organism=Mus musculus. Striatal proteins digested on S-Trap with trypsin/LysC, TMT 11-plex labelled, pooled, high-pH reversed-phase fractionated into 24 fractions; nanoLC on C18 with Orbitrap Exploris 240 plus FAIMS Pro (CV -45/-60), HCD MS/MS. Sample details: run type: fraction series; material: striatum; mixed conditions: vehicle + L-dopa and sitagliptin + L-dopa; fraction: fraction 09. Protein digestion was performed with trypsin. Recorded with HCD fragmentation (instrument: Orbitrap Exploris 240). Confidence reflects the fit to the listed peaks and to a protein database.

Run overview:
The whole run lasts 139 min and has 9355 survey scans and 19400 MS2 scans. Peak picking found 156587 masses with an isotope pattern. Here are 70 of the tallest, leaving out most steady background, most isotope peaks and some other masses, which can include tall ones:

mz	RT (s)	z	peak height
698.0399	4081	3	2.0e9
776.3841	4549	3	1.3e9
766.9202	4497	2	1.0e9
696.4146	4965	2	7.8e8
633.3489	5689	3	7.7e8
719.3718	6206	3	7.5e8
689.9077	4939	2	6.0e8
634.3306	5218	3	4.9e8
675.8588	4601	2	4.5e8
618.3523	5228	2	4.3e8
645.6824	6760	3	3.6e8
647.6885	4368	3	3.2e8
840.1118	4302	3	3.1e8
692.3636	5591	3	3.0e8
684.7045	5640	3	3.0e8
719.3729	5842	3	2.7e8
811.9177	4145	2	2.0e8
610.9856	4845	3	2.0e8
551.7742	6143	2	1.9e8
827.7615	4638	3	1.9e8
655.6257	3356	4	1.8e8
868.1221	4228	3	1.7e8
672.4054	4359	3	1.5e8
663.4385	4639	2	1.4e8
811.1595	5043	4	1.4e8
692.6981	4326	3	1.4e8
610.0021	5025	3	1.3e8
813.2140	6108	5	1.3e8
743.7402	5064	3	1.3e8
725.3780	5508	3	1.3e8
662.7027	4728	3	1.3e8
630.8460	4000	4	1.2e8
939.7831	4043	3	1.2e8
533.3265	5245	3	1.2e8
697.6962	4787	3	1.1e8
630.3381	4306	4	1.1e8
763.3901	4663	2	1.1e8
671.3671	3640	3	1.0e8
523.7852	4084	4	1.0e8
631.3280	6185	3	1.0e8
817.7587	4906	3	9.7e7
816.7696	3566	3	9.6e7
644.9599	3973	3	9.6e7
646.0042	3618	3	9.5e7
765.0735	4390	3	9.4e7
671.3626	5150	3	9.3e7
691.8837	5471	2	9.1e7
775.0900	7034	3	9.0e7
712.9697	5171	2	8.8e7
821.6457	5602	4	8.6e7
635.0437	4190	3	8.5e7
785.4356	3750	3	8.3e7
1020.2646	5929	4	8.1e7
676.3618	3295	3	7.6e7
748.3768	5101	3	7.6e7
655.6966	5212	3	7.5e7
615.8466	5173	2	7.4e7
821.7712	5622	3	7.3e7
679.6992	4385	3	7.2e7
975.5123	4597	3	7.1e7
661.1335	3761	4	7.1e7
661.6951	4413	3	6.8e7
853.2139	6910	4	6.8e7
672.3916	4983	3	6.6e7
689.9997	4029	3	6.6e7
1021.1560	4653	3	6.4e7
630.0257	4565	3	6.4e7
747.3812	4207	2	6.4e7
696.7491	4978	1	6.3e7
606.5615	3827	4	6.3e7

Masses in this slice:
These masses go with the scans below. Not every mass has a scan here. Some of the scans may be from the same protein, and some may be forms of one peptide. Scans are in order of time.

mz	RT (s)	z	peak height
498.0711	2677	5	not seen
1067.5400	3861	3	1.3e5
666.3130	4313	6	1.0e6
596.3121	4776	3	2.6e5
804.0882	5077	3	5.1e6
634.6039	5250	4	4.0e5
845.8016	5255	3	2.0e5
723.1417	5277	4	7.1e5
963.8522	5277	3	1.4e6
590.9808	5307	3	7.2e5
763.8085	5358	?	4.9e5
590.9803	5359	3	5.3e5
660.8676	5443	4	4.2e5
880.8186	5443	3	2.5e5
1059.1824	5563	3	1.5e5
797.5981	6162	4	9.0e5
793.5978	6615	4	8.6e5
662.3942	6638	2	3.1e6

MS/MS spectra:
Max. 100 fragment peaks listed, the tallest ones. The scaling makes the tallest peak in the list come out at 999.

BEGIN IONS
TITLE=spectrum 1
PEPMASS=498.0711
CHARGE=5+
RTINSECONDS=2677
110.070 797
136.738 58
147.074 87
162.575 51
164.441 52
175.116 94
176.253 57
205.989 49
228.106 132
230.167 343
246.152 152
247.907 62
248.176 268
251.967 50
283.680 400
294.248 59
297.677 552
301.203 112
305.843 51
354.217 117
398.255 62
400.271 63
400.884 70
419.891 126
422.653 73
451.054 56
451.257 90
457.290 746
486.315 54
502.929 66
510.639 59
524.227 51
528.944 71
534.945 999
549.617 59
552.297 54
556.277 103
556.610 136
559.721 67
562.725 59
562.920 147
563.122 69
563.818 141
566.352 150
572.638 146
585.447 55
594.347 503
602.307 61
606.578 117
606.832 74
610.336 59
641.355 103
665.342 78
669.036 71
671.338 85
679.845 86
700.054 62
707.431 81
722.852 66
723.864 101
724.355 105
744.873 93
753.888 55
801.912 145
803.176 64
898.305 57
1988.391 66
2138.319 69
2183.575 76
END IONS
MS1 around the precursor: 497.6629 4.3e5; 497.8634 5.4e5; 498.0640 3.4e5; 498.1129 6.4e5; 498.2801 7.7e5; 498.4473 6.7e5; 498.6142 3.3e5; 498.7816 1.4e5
Rank 1: [TMT6plex]-AVGHLIPFM[Oxidation]EK[TMT6plex]EREEAR
Reliability: 0.99
Source protein: Methionine synthase (Mtr, A6H5Y3)
Fragment assignments:
- imm(H), 110.070
- y1+, 175.116
- tag ion, 230.167
- y2+, 246.152
- b4++, 297.677
- b1+, 301.203
- b5++, 354.217
- b2+, 400.271
- b3+, 457.290
- y11+++, 556.277
- y11+++ M+1, 556.610
- a4+, 566.352
- b4+, 594.347
- b5+, 707.431

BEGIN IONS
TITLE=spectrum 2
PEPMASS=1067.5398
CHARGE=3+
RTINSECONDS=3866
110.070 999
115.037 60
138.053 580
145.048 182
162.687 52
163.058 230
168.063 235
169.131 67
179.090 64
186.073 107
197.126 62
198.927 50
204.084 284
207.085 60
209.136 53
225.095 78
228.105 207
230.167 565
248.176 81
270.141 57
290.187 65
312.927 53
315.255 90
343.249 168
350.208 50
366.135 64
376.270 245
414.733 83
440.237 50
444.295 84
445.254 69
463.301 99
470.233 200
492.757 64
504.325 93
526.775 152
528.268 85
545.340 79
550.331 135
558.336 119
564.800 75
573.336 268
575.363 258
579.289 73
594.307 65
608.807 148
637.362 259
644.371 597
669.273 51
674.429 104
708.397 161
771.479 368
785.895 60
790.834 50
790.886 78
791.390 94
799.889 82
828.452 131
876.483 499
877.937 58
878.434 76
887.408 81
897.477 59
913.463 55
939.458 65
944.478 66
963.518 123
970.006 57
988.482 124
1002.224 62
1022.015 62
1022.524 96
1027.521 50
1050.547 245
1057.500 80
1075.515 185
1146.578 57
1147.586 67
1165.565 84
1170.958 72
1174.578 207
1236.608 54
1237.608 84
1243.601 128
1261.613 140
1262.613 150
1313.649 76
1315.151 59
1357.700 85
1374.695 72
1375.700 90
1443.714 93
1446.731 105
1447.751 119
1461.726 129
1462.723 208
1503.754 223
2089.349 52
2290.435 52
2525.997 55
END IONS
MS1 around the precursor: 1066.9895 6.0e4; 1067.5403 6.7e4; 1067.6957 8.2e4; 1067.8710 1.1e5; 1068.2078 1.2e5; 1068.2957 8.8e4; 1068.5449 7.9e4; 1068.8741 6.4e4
Rank 1: [TMT6plex]-LTEAPSC[Carbamidomethyl]SVSISHVGPIADSSPAASSSK[TMT6plex]
Reliability: 0.99
Source protein: PHD finger protein 24 (Phf24, Q80TL4)
Fragment assignments:
- imm(H), 110.070
- int(SH-H2O), 207.085
- int(SH), 225.095
- tag ion, 230.167
- a1+, 315.255
- b1+, 343.249
- y1+, 376.270
- b2+, 444.295
- y2+, 463.301
- a3+, 545.340
- y3+, 550.331
- b3+, 573.336
- y4+, 637.362
- b4+, 644.371
- y5+, 708.397
- b13-H2O++, 790.886
- b13-H2O++ M+1, 791.390
- b13++, 799.889
- b6+, 828.452
- y7+, 876.483
- b15++, 877.937
- b15++ M+1, 878.434
- y8+, 963.518
- b7+, 988.482
- y9+, 1050.547
- b8-H2O+, 1057.500
- b8+, 1075.515
- a9+, 1146.578
- a9+ M+1, 1147.586
- y10+, 1165.565
- b9+, 1174.578
- y11+, 1236.608
- b10-H2O+, 1243.601
- b10+, 1261.613
- b10+ M+1, 1262.613
- b11+, 1374.695
- b11+ M+1, 1375.700
- b12-H2O+, 1443.714
- y13+, 1446.731
- b12+, 1461.726
- b12+ M+1, 1462.723
- y14+, 1503.754

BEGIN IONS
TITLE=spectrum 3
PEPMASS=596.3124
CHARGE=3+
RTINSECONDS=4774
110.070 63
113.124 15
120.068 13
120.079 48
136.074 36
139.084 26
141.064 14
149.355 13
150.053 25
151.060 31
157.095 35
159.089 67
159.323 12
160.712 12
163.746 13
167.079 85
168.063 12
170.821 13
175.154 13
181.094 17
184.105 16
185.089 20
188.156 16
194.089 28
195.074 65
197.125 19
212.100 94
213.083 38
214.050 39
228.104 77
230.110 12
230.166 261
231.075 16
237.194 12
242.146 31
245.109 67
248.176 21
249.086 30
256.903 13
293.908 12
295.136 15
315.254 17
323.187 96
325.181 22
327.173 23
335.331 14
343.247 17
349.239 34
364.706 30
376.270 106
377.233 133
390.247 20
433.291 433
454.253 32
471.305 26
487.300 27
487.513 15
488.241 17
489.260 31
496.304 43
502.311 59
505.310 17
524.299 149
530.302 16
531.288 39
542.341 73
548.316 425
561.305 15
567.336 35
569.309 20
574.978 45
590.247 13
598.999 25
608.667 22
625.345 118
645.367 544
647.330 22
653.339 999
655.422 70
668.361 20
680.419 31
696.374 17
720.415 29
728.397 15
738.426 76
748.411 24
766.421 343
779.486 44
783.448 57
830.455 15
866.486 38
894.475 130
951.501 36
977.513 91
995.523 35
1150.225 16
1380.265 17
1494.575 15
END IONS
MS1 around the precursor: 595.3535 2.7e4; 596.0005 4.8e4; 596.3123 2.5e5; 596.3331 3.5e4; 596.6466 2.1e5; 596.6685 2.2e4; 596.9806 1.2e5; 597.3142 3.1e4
Rank 1: [TMT6plex]-FFEIQTM[Oxidation]PN[Deamidated]GK[TMT6plex]
Reliability: 0.90
Source protein: D(2) dopamine receptor (Drd2, P61168)
Fragment assignments:
- imm(F), 120.079
- int(PN[Deamidated]-CO), 185.089
- int(QT-H2O), 212.100
- int(PN[Deamidated]), 213.083
- int(QT), 230.110
- tag ion, 230.166
- int(TM[Oxidation]-H2O), 231.075
- int(IQ), 242.146
- int(TM[Oxidation]), 249.086
- y4++, 323.187
- a1+, 349.239
- y1+, 376.270
- b1+, 377.233
- y2+, 433.291
- a2+, 496.304
- b2+, 524.299
- y3-H2O+, 530.302
- y3-NH3+, 531.288
- y3+, 548.316
- precursor-CH4SO+++, 574.978
- a3+, 625.345
- y4+, 645.367
- b3+, 653.339
- a4+, 738.426
- b4-H2O+, 748.411
- b4+, 766.421
- a5+, 866.486
- b5+, 894.475
- b6-H2O+, 977.513
- b6+, 995.523

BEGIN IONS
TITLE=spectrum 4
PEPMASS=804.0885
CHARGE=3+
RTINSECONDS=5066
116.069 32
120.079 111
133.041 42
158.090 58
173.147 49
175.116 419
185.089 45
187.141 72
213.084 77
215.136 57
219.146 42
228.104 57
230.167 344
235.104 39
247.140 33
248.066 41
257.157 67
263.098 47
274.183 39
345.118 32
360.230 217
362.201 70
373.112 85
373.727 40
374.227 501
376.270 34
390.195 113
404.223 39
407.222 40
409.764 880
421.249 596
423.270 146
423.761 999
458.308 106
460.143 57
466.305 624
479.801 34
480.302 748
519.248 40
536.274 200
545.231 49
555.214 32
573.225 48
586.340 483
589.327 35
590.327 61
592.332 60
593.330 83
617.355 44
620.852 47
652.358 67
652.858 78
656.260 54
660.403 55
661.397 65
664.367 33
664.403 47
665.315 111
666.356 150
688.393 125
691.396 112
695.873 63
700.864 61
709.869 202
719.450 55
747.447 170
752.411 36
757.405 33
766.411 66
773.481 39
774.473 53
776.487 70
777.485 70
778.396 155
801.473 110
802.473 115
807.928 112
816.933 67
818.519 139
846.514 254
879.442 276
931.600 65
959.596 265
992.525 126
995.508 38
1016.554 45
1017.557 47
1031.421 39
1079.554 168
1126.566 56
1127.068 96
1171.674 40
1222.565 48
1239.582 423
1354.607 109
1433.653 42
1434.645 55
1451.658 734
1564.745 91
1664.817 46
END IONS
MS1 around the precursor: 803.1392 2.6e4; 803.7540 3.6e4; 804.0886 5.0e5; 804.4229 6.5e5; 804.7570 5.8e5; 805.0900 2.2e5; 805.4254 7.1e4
Rank 1: [TMT6plex]-C[Carbamidomethyl]K[TMT6plex]VIPDC[Carbamidomethyl]SLTLEDFVR
Reliability: 0.99
Source protein: PHD finger protein 24 (Phf24, Q80TL4)
Fragment assignments:
- imm(F), 120.079
- imm(C(cam)), 133.041
- y1-NH3+, 158.090
- y1+, 175.116
- int(PD-CO), 185.089
- int(LT-CO), 187.141
- int(PD), 213.084
- int(LT), 215.136
- int(FV-CO), 219.146
- tag ion, 230.167
- int(DF-CO), 235.104
- int(FV), 247.140
- int(C[Carbamidomethyl]S), 248.066
- y2-NH3+, 257.157
- int(DF), 263.098
- y2+, 274.183
- a1+, 362.201
- int(PDC[Carbamidomethyl]), 373.112
- b2++, 374.227
- b1+, 390.195
- y3-NH3+, 404.223
- y3+, 421.249
- b3++, 423.761
- int(PDC[Carbamidomethyl]S), 460.143
- b4++, 480.302
- y4-NH3+, 519.248
- y4+, 536.274
- int(PDC[Carbamidomethyl]SL), 573.225
- b6++, 586.340
- y5+, 665.315
- b7++, 666.356
- b8-H2O++, 700.864
- b8++, 709.869
- a2+, 719.450
- b2+, 747.447
- b9-H2O++, 757.405
- b9++, 766.411
- y6+, 778.396
- b10-H2O++, 807.928
- b10++, 816.933
- a3+, 818.519
- b3+, 846.514
- y7+, 879.442
- a4+, 931.600
- b4+, 959.596
- y8+, 992.525
- b13++, 995.508
- y9+, 1079.554
- b6+, 1171.674
- y10-NH3+, 1222.565
- y10+, 1239.582
- y11+, 1354.607
- y12-H2O+, 1433.653
- y12-NH3+, 1434.645
- y12+, 1451.658
- y13+, 1564.745

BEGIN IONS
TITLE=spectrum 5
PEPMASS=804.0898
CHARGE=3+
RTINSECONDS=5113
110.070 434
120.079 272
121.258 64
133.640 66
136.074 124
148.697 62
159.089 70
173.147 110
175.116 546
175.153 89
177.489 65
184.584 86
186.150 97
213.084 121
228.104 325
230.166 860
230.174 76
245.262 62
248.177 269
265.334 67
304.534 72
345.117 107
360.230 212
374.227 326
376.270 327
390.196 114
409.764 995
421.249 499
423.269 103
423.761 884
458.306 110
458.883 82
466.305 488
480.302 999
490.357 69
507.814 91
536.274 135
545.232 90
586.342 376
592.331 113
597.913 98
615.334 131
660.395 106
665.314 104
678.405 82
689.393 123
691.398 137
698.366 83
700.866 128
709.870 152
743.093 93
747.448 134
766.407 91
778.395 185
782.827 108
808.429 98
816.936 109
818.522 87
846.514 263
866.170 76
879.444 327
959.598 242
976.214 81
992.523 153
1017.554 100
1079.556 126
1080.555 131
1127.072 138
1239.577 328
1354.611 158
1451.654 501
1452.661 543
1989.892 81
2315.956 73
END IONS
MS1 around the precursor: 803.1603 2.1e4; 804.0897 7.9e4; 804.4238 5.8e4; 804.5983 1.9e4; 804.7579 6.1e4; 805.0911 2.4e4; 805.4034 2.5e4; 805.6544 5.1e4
Same precursor as scan 4. Recurring here: that scan's y5+, y6+, y7+, y8+, y9+, y10+, y11+ and y12+.
Rank 1: [TMT6plex]-C[Carbamidomethyl]K[TMT6plex]VIPDC[Carbamidomethyl]SLTLEDFVR
Reliability: 0.99
Source protein: PHD finger protein 24 (Phf24, Q80TL4)
Fragment assignments:
- imm(F), 120.079
- y1+, 175.116
- int(PD), 213.084
- tag ion, 230.166
- b2++, 374.227
- b1+, 390.196
- y3+, 421.249
- b3++, 423.761
- b4++, 480.302
- y4+, 536.274
- b6++, 586.342
- y5+, 665.314
- b8-H2O++, 700.866
- b8++, 709.870
- b2+, 747.448
- b9++, 766.407
- y6+, 778.395
- b10++, 816.936
- a3+, 818.522
- b3+, 846.514
- y7+, 879.444
- b4+, 959.598
- y8+, 992.523
- y9+, 1079.556
- y9+ M+1, 1080.555
- y10+, 1239.577
- y11+, 1354.611
- y12+, 1451.654
- y12+ M+1, 1452.661

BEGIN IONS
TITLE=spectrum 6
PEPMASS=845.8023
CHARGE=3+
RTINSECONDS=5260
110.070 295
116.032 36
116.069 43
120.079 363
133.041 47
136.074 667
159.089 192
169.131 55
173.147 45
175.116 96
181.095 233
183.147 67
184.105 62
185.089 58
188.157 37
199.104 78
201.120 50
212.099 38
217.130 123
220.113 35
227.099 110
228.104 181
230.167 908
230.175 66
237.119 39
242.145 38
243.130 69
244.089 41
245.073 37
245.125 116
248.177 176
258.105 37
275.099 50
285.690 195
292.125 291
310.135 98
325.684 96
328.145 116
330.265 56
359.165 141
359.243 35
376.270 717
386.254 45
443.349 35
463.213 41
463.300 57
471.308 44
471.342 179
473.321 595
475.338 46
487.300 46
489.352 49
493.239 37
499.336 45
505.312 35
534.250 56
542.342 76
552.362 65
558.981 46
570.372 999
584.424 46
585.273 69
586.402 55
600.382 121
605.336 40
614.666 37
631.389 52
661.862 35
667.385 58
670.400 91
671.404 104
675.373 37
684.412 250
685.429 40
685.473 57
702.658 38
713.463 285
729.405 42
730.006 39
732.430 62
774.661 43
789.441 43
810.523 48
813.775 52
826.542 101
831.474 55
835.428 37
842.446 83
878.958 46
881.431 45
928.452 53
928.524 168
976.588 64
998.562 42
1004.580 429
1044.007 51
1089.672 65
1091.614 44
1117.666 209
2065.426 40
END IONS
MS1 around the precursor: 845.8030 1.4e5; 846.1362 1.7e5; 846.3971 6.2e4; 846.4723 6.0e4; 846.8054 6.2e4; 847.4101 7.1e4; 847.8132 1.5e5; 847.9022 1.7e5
Rank 1: YQLEIK[TMT6plex]IPETYPFNPPK[TMT6plex]
Reliability: 0.99
Source protein: Ubiquitin-conjugating enzyme E2 K (Ube2k, P61087)
Fragment assignments:
- imm(F), 120.079
- imm(Y), 136.074
- int(NP-CO), 184.105
- int(PE-CO), 199.104
- int(NP), 212.099
- int(PF-CO), 217.130
- int(PE), 227.099
- tag ion, 230.167
- int(QL), 242.145
- int(LE), 243.130
- int(PF), 245.125
- b2-NH3+, 275.099
- y3++, 285.690
- b2+, 292.125
- int(PET-H2O), 310.135
- int(PET), 328.145
- int(PFN), 359.165
- y1-NH3+, 359.243
- y1+, 376.270
- int(IK[TMT6plex]-CO), 443.349
- int(IK[TMT6plex]), 471.342
- y2+, 473.321
- b4+, 534.250
- y3-H2O+, 552.362
- y3+, 570.372
- int(IK[TMT6plex]I), 584.424
- int(EIK[TMT6plex]), 600.382
- y4-NH3+, 667.385
- y4+, 684.412
- int(LEIK[TMT6plex]), 713.463
- y5+, 831.474
- y6+, 928.524
- a6+, 976.588
- b6+, 1004.580
- a7+, 1089.672
- b7+, 1117.666

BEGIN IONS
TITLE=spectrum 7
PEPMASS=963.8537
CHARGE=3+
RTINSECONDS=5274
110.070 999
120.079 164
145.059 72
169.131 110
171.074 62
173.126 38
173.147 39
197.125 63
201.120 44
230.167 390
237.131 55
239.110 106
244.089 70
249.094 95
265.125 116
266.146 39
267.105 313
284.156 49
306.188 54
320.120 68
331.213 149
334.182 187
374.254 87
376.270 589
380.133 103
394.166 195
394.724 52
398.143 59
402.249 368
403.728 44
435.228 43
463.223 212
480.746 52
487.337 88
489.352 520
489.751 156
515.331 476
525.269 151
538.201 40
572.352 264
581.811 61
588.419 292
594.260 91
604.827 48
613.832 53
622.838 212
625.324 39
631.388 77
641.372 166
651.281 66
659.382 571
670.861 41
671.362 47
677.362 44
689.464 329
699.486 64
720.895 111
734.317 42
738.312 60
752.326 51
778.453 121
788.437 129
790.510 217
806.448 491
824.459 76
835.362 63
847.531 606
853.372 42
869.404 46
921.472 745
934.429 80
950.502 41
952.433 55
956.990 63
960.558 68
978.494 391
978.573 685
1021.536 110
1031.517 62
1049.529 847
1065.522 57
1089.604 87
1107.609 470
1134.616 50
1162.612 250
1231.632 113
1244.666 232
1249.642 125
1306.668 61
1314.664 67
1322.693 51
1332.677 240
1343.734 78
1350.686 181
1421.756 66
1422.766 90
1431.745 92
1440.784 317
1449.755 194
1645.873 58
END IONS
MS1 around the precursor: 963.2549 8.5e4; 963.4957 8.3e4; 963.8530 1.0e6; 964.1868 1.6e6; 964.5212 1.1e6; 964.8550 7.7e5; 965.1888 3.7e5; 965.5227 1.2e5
Rank 1: [TMT6plex]-TAIGSFN[Deamidated]GALSTVPVHEMGTTVIK[TMT6plex]
Reliability: 0.99
Source protein: Acetyl-CoA acetyltransferase, cytosolic (Acat2, Q8CAY6)
Fragment assignments:
- imm(H), 110.070
- imm(F), 120.079
- int(GS), 145.059
- int(VP-CO), 169.131
- int(LS-CO), 173.126
- int(VP), 197.125
- int(LS), 201.120
- tag ion, 230.167
- int(VH), 237.131
- int(HE-CO), 239.110
- int(N[Deamidated]GA), 244.089
- int(HE-H2O), 249.094
- int(HE), 267.105
- int(FN[Deamidated]G), 320.120
- b1+, 331.213
- int(PVH), 334.182
- a2+, 374.254
- y1+, 376.270
- int(HEM-H2O), 380.133
- int(HEM), 398.143
- b2+, 402.249
- int(PVHE), 463.223
- a3+, 487.337
- y2+, 489.352
- b3+, 515.331
- b4+, 572.352
- y3+, 588.419
- int(PVHEM), 594.260
- y9-H2O++, 613.832
- y9++, 622.838
- a5+, 631.388
- b5-H2O+, 641.372
- int(PVHEMG), 651.281
- b5+, 659.382
- y4+, 689.464
- y11++, 720.895
- a6+, 778.453
- b6-H2O+, 788.437
- y5+, 790.510
- b6+, 806.448
- y6+, 847.531
- b7+, 921.472
- a8+, 950.502
- y7-H2O+, 960.558
- b8+, 978.494
- y7+, 978.573
- a9+, 1021.536
- b9-H2O+, 1031.517
- b9+, 1049.529
- y8-H2O+, 1089.604
- y8+, 1107.609
- a10+, 1134.616
- b10+, 1162.612
- b11-H2O+, 1231.632
- y9+, 1244.666
- b11+, 1249.642
- a12+, 1322.693
- b12-H2O+, 1332.677
- y10+, 1343.734
- b12+, 1350.686
- a13+, 1421.756
- y11-H2O+, 1422.766
- b13-H2O+, 1431.745
- y11+, 1440.784
- b13+, 1449.755
- b15+, 1645.873

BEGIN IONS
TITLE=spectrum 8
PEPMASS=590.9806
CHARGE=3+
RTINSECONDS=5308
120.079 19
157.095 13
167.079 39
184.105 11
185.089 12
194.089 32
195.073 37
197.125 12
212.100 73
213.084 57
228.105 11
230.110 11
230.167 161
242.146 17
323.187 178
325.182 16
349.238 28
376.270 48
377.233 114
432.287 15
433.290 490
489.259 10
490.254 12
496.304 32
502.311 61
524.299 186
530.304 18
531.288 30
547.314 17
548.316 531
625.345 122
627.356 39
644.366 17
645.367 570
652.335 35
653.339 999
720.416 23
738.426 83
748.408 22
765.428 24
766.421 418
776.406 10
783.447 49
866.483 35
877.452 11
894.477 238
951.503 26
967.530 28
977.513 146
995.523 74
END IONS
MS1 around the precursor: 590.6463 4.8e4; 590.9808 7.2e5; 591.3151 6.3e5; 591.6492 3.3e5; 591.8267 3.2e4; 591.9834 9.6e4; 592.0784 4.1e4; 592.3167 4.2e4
Against scan 3, this peptide measures about 16.00 Da lighter. Shared peaks include scan 3's b4+, b5+, b6+, y1+, y2+, y3+, y4+ and y4++.
Rank 1: [TMT6plex]-FFEIQTMPN[Deamidated]GK[TMT6plex]
Reliability: 0.99
Source protein: D(2) dopamine receptor (Drd2, P61168)
Fragment assignments:
- imm(F), 120.079
- int(PN[Deamidated]-CO), 185.089
- int(QT-H2O), 212.100
- int(PN[Deamidated]), 213.084
- int(QT), 230.110
- tag ion, 230.167
- int(IQ), 242.146
- y4++, 323.187
- a1+, 349.238
- y1+, 376.270
- b1+, 377.233
- y2+, 433.290
- a2+, 496.304
- b2+, 524.299
- y3-H2O+, 530.304
- y3-NH3+, 531.288
- y3+, 548.316
- a3+, 625.345
- y4-H2O+, 627.356
- y4+, 645.367
- b3+, 653.339
- a4+, 738.426
- b4-H2O+, 748.408
- b4+, 766.421
- y5+, 776.406
- a5+, 866.483
- y6+, 877.452
- b5+, 894.477
- a6+, 967.530
- b6-H2O+, 977.513
- b6+, 995.523

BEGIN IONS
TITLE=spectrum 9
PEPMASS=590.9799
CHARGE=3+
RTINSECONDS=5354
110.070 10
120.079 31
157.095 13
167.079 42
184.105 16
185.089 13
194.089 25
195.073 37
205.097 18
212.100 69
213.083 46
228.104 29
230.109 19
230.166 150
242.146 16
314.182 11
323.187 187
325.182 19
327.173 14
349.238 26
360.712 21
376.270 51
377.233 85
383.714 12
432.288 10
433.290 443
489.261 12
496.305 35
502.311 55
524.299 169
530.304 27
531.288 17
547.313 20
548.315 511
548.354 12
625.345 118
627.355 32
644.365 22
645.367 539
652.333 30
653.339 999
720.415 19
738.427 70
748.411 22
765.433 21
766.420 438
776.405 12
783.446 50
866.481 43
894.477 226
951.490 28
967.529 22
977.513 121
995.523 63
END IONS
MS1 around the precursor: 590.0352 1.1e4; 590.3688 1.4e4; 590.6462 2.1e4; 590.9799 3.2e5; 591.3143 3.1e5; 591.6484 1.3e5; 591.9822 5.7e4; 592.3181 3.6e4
Same precursor as scan 8. Shared peaks include that scan's b5+, b6+, y1+, y2+, y3+, y4+, y4++ and y5+.
Rank 1: [TMT6plex]-FFEIQTMPN[Deamidated]GK[TMT6plex]
Reliability: 0.99
Source protein: D(2) dopamine receptor (Drd2, P61168)
Fragment assignments:
- imm(F), 120.079
- int(PN[Deamidated]-CO), 185.089
- int(QT-H2O), 212.100
- int(PN[Deamidated]), 213.083
- int(QT), 230.109
- tag ion, 230.166
- int(IQ), 242.146
- y4++, 323.187
- a1+, 349.238
- y1+, 376.270
- b1+, 377.233
- y2+, 433.290
- a2+, 496.305
- b2+, 524.299
- y3-H2O+, 530.304
- y3-NH3+, 531.288
- y3+, 548.315
- a3+, 625.345
- y4-H2O+, 627.355
- y4+, 645.367
- b3+, 653.339
- a4+, 738.427
- b4-H2O+, 748.411
- b4+, 766.420
- y5+, 776.405
- a5+, 866.481
- b5+, 894.477
- a6+, 967.529
- b6-H2O+, 977.513
- b6+, 995.523

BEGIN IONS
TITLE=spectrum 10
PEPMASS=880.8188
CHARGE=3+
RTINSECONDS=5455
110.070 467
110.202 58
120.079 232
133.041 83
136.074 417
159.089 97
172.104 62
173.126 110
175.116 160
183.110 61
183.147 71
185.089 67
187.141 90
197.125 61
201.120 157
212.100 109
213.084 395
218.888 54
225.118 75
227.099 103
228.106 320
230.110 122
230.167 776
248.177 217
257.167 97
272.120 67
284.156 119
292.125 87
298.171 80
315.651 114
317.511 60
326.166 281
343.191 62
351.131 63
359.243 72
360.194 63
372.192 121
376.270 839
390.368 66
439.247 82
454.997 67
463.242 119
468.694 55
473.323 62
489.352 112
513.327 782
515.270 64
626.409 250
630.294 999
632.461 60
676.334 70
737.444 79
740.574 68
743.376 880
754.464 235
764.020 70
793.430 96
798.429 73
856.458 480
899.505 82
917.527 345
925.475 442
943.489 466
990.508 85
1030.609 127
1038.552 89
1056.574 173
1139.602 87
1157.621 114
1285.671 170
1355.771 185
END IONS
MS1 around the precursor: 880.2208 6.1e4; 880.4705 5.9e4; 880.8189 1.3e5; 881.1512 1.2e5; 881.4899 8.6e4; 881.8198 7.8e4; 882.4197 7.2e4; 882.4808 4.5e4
Rank 1: [TMT6plex]-GNNDILSITQPDIIYQIHK[TMT6plex]
Reliability: 0.99
Source protein: Methionine synthase (Mtr, A6H5Y3)
Fragment assignments:
- imm(H), 110.070
- imm(Y), 136.074
- int(LS-CO), 173.126
- int(LS-H2O), 183.110
- int(PD-CO), 185.089
- int(LS), 201.120
- int(TQ-H2O), 212.100
- int(PD), 213.084
- int(TQ), 230.110
- tag ion, 230.167
- y2++, 257.167
- int(YQ), 292.125
- int(PDI), 326.166
- int(ITQ), 343.191
- y1-NH3+, 359.243
- y1+, 376.270
- int(PDII), 439.247
- y2+, 513.327
- b3+, 515.270
- y3+, 626.409
- b4+, 630.294
- y4-NH3+, 737.444
- b5+, 743.376
- y4+, 754.464
- b6+, 856.458
- y5+, 917.527
- b7-H2O+, 925.475
- b7+, 943.489
- y6+, 1030.609
- b8-H2O+, 1038.552
- b8+, 1056.574
- b9-H2O+, 1139.602
- b9+, 1157.621
- b10+, 1285.671
- y9+, 1355.771

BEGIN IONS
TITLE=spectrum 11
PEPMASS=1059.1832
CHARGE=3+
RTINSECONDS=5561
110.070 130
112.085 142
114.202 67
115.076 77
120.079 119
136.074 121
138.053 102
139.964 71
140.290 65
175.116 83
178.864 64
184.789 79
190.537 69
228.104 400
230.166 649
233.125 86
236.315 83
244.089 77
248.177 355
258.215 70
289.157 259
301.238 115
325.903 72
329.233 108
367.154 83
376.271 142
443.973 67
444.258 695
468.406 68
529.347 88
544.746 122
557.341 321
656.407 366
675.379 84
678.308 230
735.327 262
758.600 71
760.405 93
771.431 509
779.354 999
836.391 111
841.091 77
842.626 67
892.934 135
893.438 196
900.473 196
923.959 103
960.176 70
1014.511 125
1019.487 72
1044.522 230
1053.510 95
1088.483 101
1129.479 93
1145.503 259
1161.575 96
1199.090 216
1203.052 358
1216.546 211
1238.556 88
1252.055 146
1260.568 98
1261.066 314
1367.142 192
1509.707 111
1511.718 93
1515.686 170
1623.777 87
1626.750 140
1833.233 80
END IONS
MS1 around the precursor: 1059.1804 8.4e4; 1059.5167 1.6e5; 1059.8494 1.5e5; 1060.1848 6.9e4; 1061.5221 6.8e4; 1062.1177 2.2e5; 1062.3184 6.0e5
Rank 1: [TMT6plex]-VDLVDENFTELRGEIAGPPDTPYEGGR
Reliability: 0.99
Source protein: Ubiquitin-conjugating enzyme E2 K (Ube2k, P61087)
Fragment assignments:
- imm(R-NH3), 112.085
- imm(F), 120.079
- imm(Y), 136.074
- y1+, 175.116
- tag ion, 230.166
- int(EN), 244.089
- y3+, 289.157
- a1+, 301.238
- b1+, 329.233
- int(GPPD), 367.154
- b2+, 444.258
- a3+, 529.347
- y10++, 544.746
- b3+, 557.341
- b4+, 656.407
- y6+, 678.308
- b5+, 771.431
- y7+, 779.354
- y16++, 836.391
- y17++, 892.934
- y17++ M+1, 893.438
- b6+, 900.473
- b14++, 923.959
- b7+, 1014.511
- b17++, 1044.522
- precursor-NH3+++, 1053.510
- y10+, 1088.483
- y11+, 1145.503
- b8+, 1161.575
- b20++, 1199.090
- y22++, 1203.052
- y12+, 1216.546
- y23-NH3++, 1252.055
- y23++, 1260.568
- y15+, 1515.686

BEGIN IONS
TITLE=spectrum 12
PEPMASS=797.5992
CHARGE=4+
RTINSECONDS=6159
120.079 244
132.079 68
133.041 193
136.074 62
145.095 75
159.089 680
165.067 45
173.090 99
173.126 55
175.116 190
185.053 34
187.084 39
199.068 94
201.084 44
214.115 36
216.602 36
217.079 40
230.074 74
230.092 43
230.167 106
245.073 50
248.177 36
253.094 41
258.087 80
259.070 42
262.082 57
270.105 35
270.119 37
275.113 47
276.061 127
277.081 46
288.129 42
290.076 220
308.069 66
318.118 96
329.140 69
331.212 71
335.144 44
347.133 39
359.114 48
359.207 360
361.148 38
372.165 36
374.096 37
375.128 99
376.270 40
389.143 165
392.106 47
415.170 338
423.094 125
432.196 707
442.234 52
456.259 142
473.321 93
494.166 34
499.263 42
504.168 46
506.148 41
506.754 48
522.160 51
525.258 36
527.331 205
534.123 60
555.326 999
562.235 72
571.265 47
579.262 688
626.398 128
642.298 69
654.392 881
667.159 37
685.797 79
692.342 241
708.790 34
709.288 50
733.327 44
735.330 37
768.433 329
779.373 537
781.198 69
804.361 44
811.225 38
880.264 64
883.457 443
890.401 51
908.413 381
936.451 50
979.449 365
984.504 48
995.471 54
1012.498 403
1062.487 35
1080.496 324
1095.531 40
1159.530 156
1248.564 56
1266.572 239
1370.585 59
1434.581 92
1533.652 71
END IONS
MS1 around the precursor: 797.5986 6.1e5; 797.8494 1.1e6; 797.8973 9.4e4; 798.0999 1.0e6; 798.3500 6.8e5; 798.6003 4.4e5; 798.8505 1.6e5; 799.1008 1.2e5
Rank 1: [TMT6plex]-EPVVNDEM[Oxidation]C[Carbamidomethyl]DVC[Carbamidomethyl]EVWTAESLFPC[Carbamidomethyl]R
Reliability: 0.99
Source protein: PHD finger protein 24 (Phf24, Q80TL4)
Fragment assignments:
- imm(F), 120.079
- imm(C(cam)), 133.041
- int(TA-CO), 145.095
- imm(W), 159.089
- int(TA), 173.090
- y1+, 175.116
- int(ES-H2O), 199.068
- int(AE), 201.084
- int(VN), 214.115
- y3++, 216.602
- int(ES), 217.079
- int(ND), 230.074
- int(PC[Carbamidomethyl]-CO), 230.092
- tag ion, 230.167
- int(DE), 245.073
- int(PC[Carbamidomethyl]), 258.087
- int(EM[Oxidation]-H2O), 259.070
- int(C[Carbamidomethyl]E-CO), 262.082
- int(WT-H2O), 270.119
- int(C[Carbamidomethyl]D), 276.061
- int(EM[Oxidation]), 277.081
- int(WT), 288.129
- int(C[Carbamidomethyl]E), 290.076
- int(M[Oxidation]C[Carbamidomethyl]), 308.069
- y2-NH3+, 318.118
- int(VND), 329.140
- a1+, 331.212
- y2+, 335.144
- int(NDE), 359.114
- b1+, 359.207
- int(DEM[Oxidation]-H2O), 374.096
- int(C[Carbamidomethyl]DV), 375.128
- int(VC[Carbamidomethyl]E), 389.143
- int(DEM[Oxidation]), 392.106
- y3-NH3+, 415.170
- int(M[Oxidation]C[Carbamidomethyl]D), 423.094
- y3+, 432.196
- b2+, 456.259
- int(DVC[Carbamidomethyl]E), 504.168
- int(NDEM[Oxidation]), 506.148
- int(M[Oxidation]C[Carbamidomethyl]DV), 522.160
- int(PVVND), 525.258
- a3+, 527.331
- b3+, 555.326
- y4-NH3+, 562.235
- y4+, 579.262
- a4+, 626.398
- b4+, 654.392
- y5+, 692.342
- b5+, 768.433
- y6+, 779.373
- b6+, 883.457
- y7-H2O+, 890.401
- y7+, 908.413
- y8+, 979.449
- a7+, 984.504
- b7-NH3+, 995.471
- b7+, 1012.498
- y9-H2O+, 1062.487
- y9+, 1080.496
- b8-CH4SO+, 1095.531
- b8+, 1159.530
- y10-H2O+, 1248.564
- y10+, 1266.572
- b10-CH4SO+, 1370.585
- b10+, 1434.581
- b11+, 1533.652

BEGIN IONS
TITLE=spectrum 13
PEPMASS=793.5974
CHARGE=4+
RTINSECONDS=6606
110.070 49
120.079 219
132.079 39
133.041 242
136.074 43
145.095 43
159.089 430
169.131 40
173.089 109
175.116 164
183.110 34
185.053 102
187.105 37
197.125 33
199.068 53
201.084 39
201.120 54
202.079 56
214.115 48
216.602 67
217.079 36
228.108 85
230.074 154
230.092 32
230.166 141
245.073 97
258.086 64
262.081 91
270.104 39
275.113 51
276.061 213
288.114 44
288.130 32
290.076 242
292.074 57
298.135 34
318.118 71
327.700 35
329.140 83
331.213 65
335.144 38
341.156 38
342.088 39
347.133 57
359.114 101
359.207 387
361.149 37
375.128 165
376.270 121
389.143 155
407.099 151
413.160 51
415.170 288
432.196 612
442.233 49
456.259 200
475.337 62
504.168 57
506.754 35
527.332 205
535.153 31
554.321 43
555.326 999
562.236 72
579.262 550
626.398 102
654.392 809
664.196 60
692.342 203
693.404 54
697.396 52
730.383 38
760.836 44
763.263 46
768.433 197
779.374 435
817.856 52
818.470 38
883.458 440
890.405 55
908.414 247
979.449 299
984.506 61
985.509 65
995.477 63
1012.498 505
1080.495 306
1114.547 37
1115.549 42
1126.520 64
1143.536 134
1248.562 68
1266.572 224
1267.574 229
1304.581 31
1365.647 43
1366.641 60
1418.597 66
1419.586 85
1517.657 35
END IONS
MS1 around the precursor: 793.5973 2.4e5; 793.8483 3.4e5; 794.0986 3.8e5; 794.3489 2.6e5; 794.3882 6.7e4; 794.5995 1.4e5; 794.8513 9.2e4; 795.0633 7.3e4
Compared with scan 12, the neutral mass is about 16.01 Da lighter. The peaks in common include scan 12's y3++, y4+, y5+, y6+, y7+, y8+, y9+ and y10+. Moved by the same mass: that scan's b8+ to 1143.536, b10+ to 1418.597, b11+ to 1517.657.
Rank 1: [TMT6plex]-EPVVNDEMC[Carbamidomethyl]DVC[Carbamidomethyl]EVWTAESLFPC[Carbamidomethyl]R
Reliability: 0.99
Source protein: PHD finger protein 24 (Phf24, Q80TL4)
Fragment assignments:
- imm(F), 120.079
- imm(C(cam)), 133.041
- int(TA-CO), 145.095
- imm(W), 159.089
- int(PV-CO), 169.131
- int(TA), 173.089
- y1+, 175.116
- int(SL-H2O), 183.110
- int(PV), 197.125
- int(ES-H2O), 199.068
- int(AE), 201.084
- int(SL), 201.120
- int(ND-CO), 202.079
- int(VN), 214.115
- y3++, 216.602
- int(ES), 217.079
- int(ND), 230.074
- int(PC[Carbamidomethyl]-CO), 230.092
- tag ion, 230.166
- int(DE), 245.073
- int(PC[Carbamidomethyl]), 258.086
- int(C[Carbamidomethyl]E-CO), 262.081
- int(AES-H2O), 270.104
- int(C[Carbamidomethyl]D), 276.061
- int(AES), 288.114
- int(WT), 288.130
- int(C[Carbamidomethyl]E), 290.076
- int(MC[Carbamidomethyl]), 292.074
- y2-NH3+, 318.118
- int(VND), 329.140
- a1+, 331.213
- y2+, 335.144
- int(NDE), 359.114
- b1+, 359.207
- int(C[Carbamidomethyl]DV), 375.128
- int(VC[Carbamidomethyl]E), 389.143
- int(MC[Carbamidomethyl]D), 407.099
- y3-NH3+, 415.170
- y3+, 432.196
- b2+, 456.259
- int(DVC[Carbamidomethyl]E), 504.168
- a3+, 527.332
- int(C[Carbamidomethyl]DVC[Carbamidomethyl]), 535.153
- b3+, 555.326
- y4-NH3+, 562.236
- y4+, 579.262
- a4+, 626.398
- b4+, 654.392
- y5+, 692.342
- b5+, 768.433
- y6+, 779.374
- b6+, 883.458
- y7-H2O+, 890.405
- y7+, 908.414
- y8+, 979.449
- a7+, 984.506
- a7+ M+1, 985.509
- b7-NH3+, 995.477
- b7+, 1012.498
- y9+, 1080.495
- a8+, 1115.549
- b8-NH3+, 1126.520
- b8+, 1143.536
- y10-H2O+, 1248.562
- y10+, 1266.572
- y10+ M+1, 1267.574
- y11+, 1365.647
- y11+ M+1, 1366.641
- b10+, 1418.597
- b11+, 1517.657

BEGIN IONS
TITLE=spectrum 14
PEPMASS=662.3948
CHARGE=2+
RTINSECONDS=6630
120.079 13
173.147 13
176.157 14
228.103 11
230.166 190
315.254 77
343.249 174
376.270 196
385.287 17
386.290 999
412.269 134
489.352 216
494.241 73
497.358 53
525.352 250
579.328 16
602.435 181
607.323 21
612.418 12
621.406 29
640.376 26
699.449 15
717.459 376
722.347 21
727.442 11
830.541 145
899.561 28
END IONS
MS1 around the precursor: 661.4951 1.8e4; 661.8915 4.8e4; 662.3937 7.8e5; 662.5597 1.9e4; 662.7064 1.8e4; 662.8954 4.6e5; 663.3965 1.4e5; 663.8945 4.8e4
Rank 1: [TMT6plex]-IC[Trioxidation]LDILK[TMT6plex]
Reliability: 0.85
Alternatives: other (confidence 0.15)
Source protein: Ubiquitin-conjugating enzyme E2 K (Ube2k, P61087) (or a close relative)
Fragment assignments:
- tag ion, 230.166
- a1+, 315.254
- b1+, 343.249
- y1+, 376.270
- y2+, 489.352
- b2+, 494.241
- a3+, 579.328
- y3+, 602.435
- b3+, 607.323
- y4-H2O+, 699.449
- y4+, 717.459
- b4+, 722.347
- y5+, 830.541

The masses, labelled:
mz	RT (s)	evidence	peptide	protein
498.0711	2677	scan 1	[TMT6plex]-AVGHLIPFM[Oxidation]EK[TMT6plex]EREEAR	Mtr
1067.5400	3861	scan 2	[TMT6plex]-LTEAPSC[Carbamidomethyl]SVSISHVGPIADSSPAASSSK[TMT6plex]	Phf24
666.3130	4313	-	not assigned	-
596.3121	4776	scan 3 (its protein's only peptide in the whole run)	[TMT6plex]-FFEIQTM[Oxidation]PN[Deamidated]GK[TMT6plex]	Drd2 (rests on one peptide)
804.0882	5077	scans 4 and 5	[TMT6plex]-C[Carbamidomethyl]K[TMT6plex]VIPDC[Carbamidomethyl]SLTLEDFVR	Phf24
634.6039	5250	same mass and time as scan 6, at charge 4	YQLEIK[TMT6plex]IPETYPFNPPK[TMT6plex]	Ube2k
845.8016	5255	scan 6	YQLEIK[TMT6plex]IPETYPFNPPK[TMT6plex]	Ube2k
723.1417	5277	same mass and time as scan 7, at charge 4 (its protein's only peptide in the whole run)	[TMT6plex]-TAIGSFN[Deamidated]GALSTVPVHEMGTTVIK[TMT6plex]	Acat2 (rests on one peptide)
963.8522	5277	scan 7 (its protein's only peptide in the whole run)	[TMT6plex]-TAIGSFN[Deamidated]GALSTVPVHEMGTTVIK[TMT6plex]	Acat2 (rests on one peptide)
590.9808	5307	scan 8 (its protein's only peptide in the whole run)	[TMT6plex]-FFEIQTMPN[Deamidated]GK[TMT6plex]	Drd2 (rests on one peptide)
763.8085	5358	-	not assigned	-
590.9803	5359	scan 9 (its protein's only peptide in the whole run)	[TMT6plex]-FFEIQTMPN[Deamidated]GK[TMT6plex]	Drd2 (rests on one peptide)
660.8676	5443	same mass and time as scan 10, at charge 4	[TMT6plex]-GNNDILSITQPDIIYQIHK[TMT6plex]	Mtr
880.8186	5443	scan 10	[TMT6plex]-GNNDILSITQPDIIYQIHK[TMT6plex]	Mtr
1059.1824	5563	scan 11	[TMT6plex]-VDLVDENFTELRGEIAGPPDTPYEGGR	Ube2k
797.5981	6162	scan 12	[TMT6plex]-EPVVNDEM[Oxidation]C[Carbamidomethyl]DVC[Carbamidomethyl]EVWTAESLFPC[Carbamidomethyl]R	Phf24
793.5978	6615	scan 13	[TMT6plex]-EPVVNDEMC[Carbamidomethyl]DVC[Carbamidomethyl]EVWTAESLFPC[Carbamidomethyl]R	Phf24
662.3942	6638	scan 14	[TMT6plex]-IC[Trioxidation]LDILK[TMT6plex]	Ube2k (or a close relative)

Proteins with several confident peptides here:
- Scans 1 and 10: 2 peptides of Methionine synthase (Mtr, A6H5Y3). These scans cover residues 52-70 and 731-747 of its 1253 residues.
- Scans 2, 4, 5, 12 and 13: 3 peptides of PHD finger protein 24 (Phf24, Q80TL4). These scans cover residues 125-148, 210-225 and 328-355 of its 400 residues.
- Scans 6, 11 and 14: 3 peptides of Ubiquitin-conjugating enzyme E2 K (Ube2k, P61087). These scans cover residues 29-72 and 91-97 of its 200 residues. 1 of the peptides could also come from a close relative.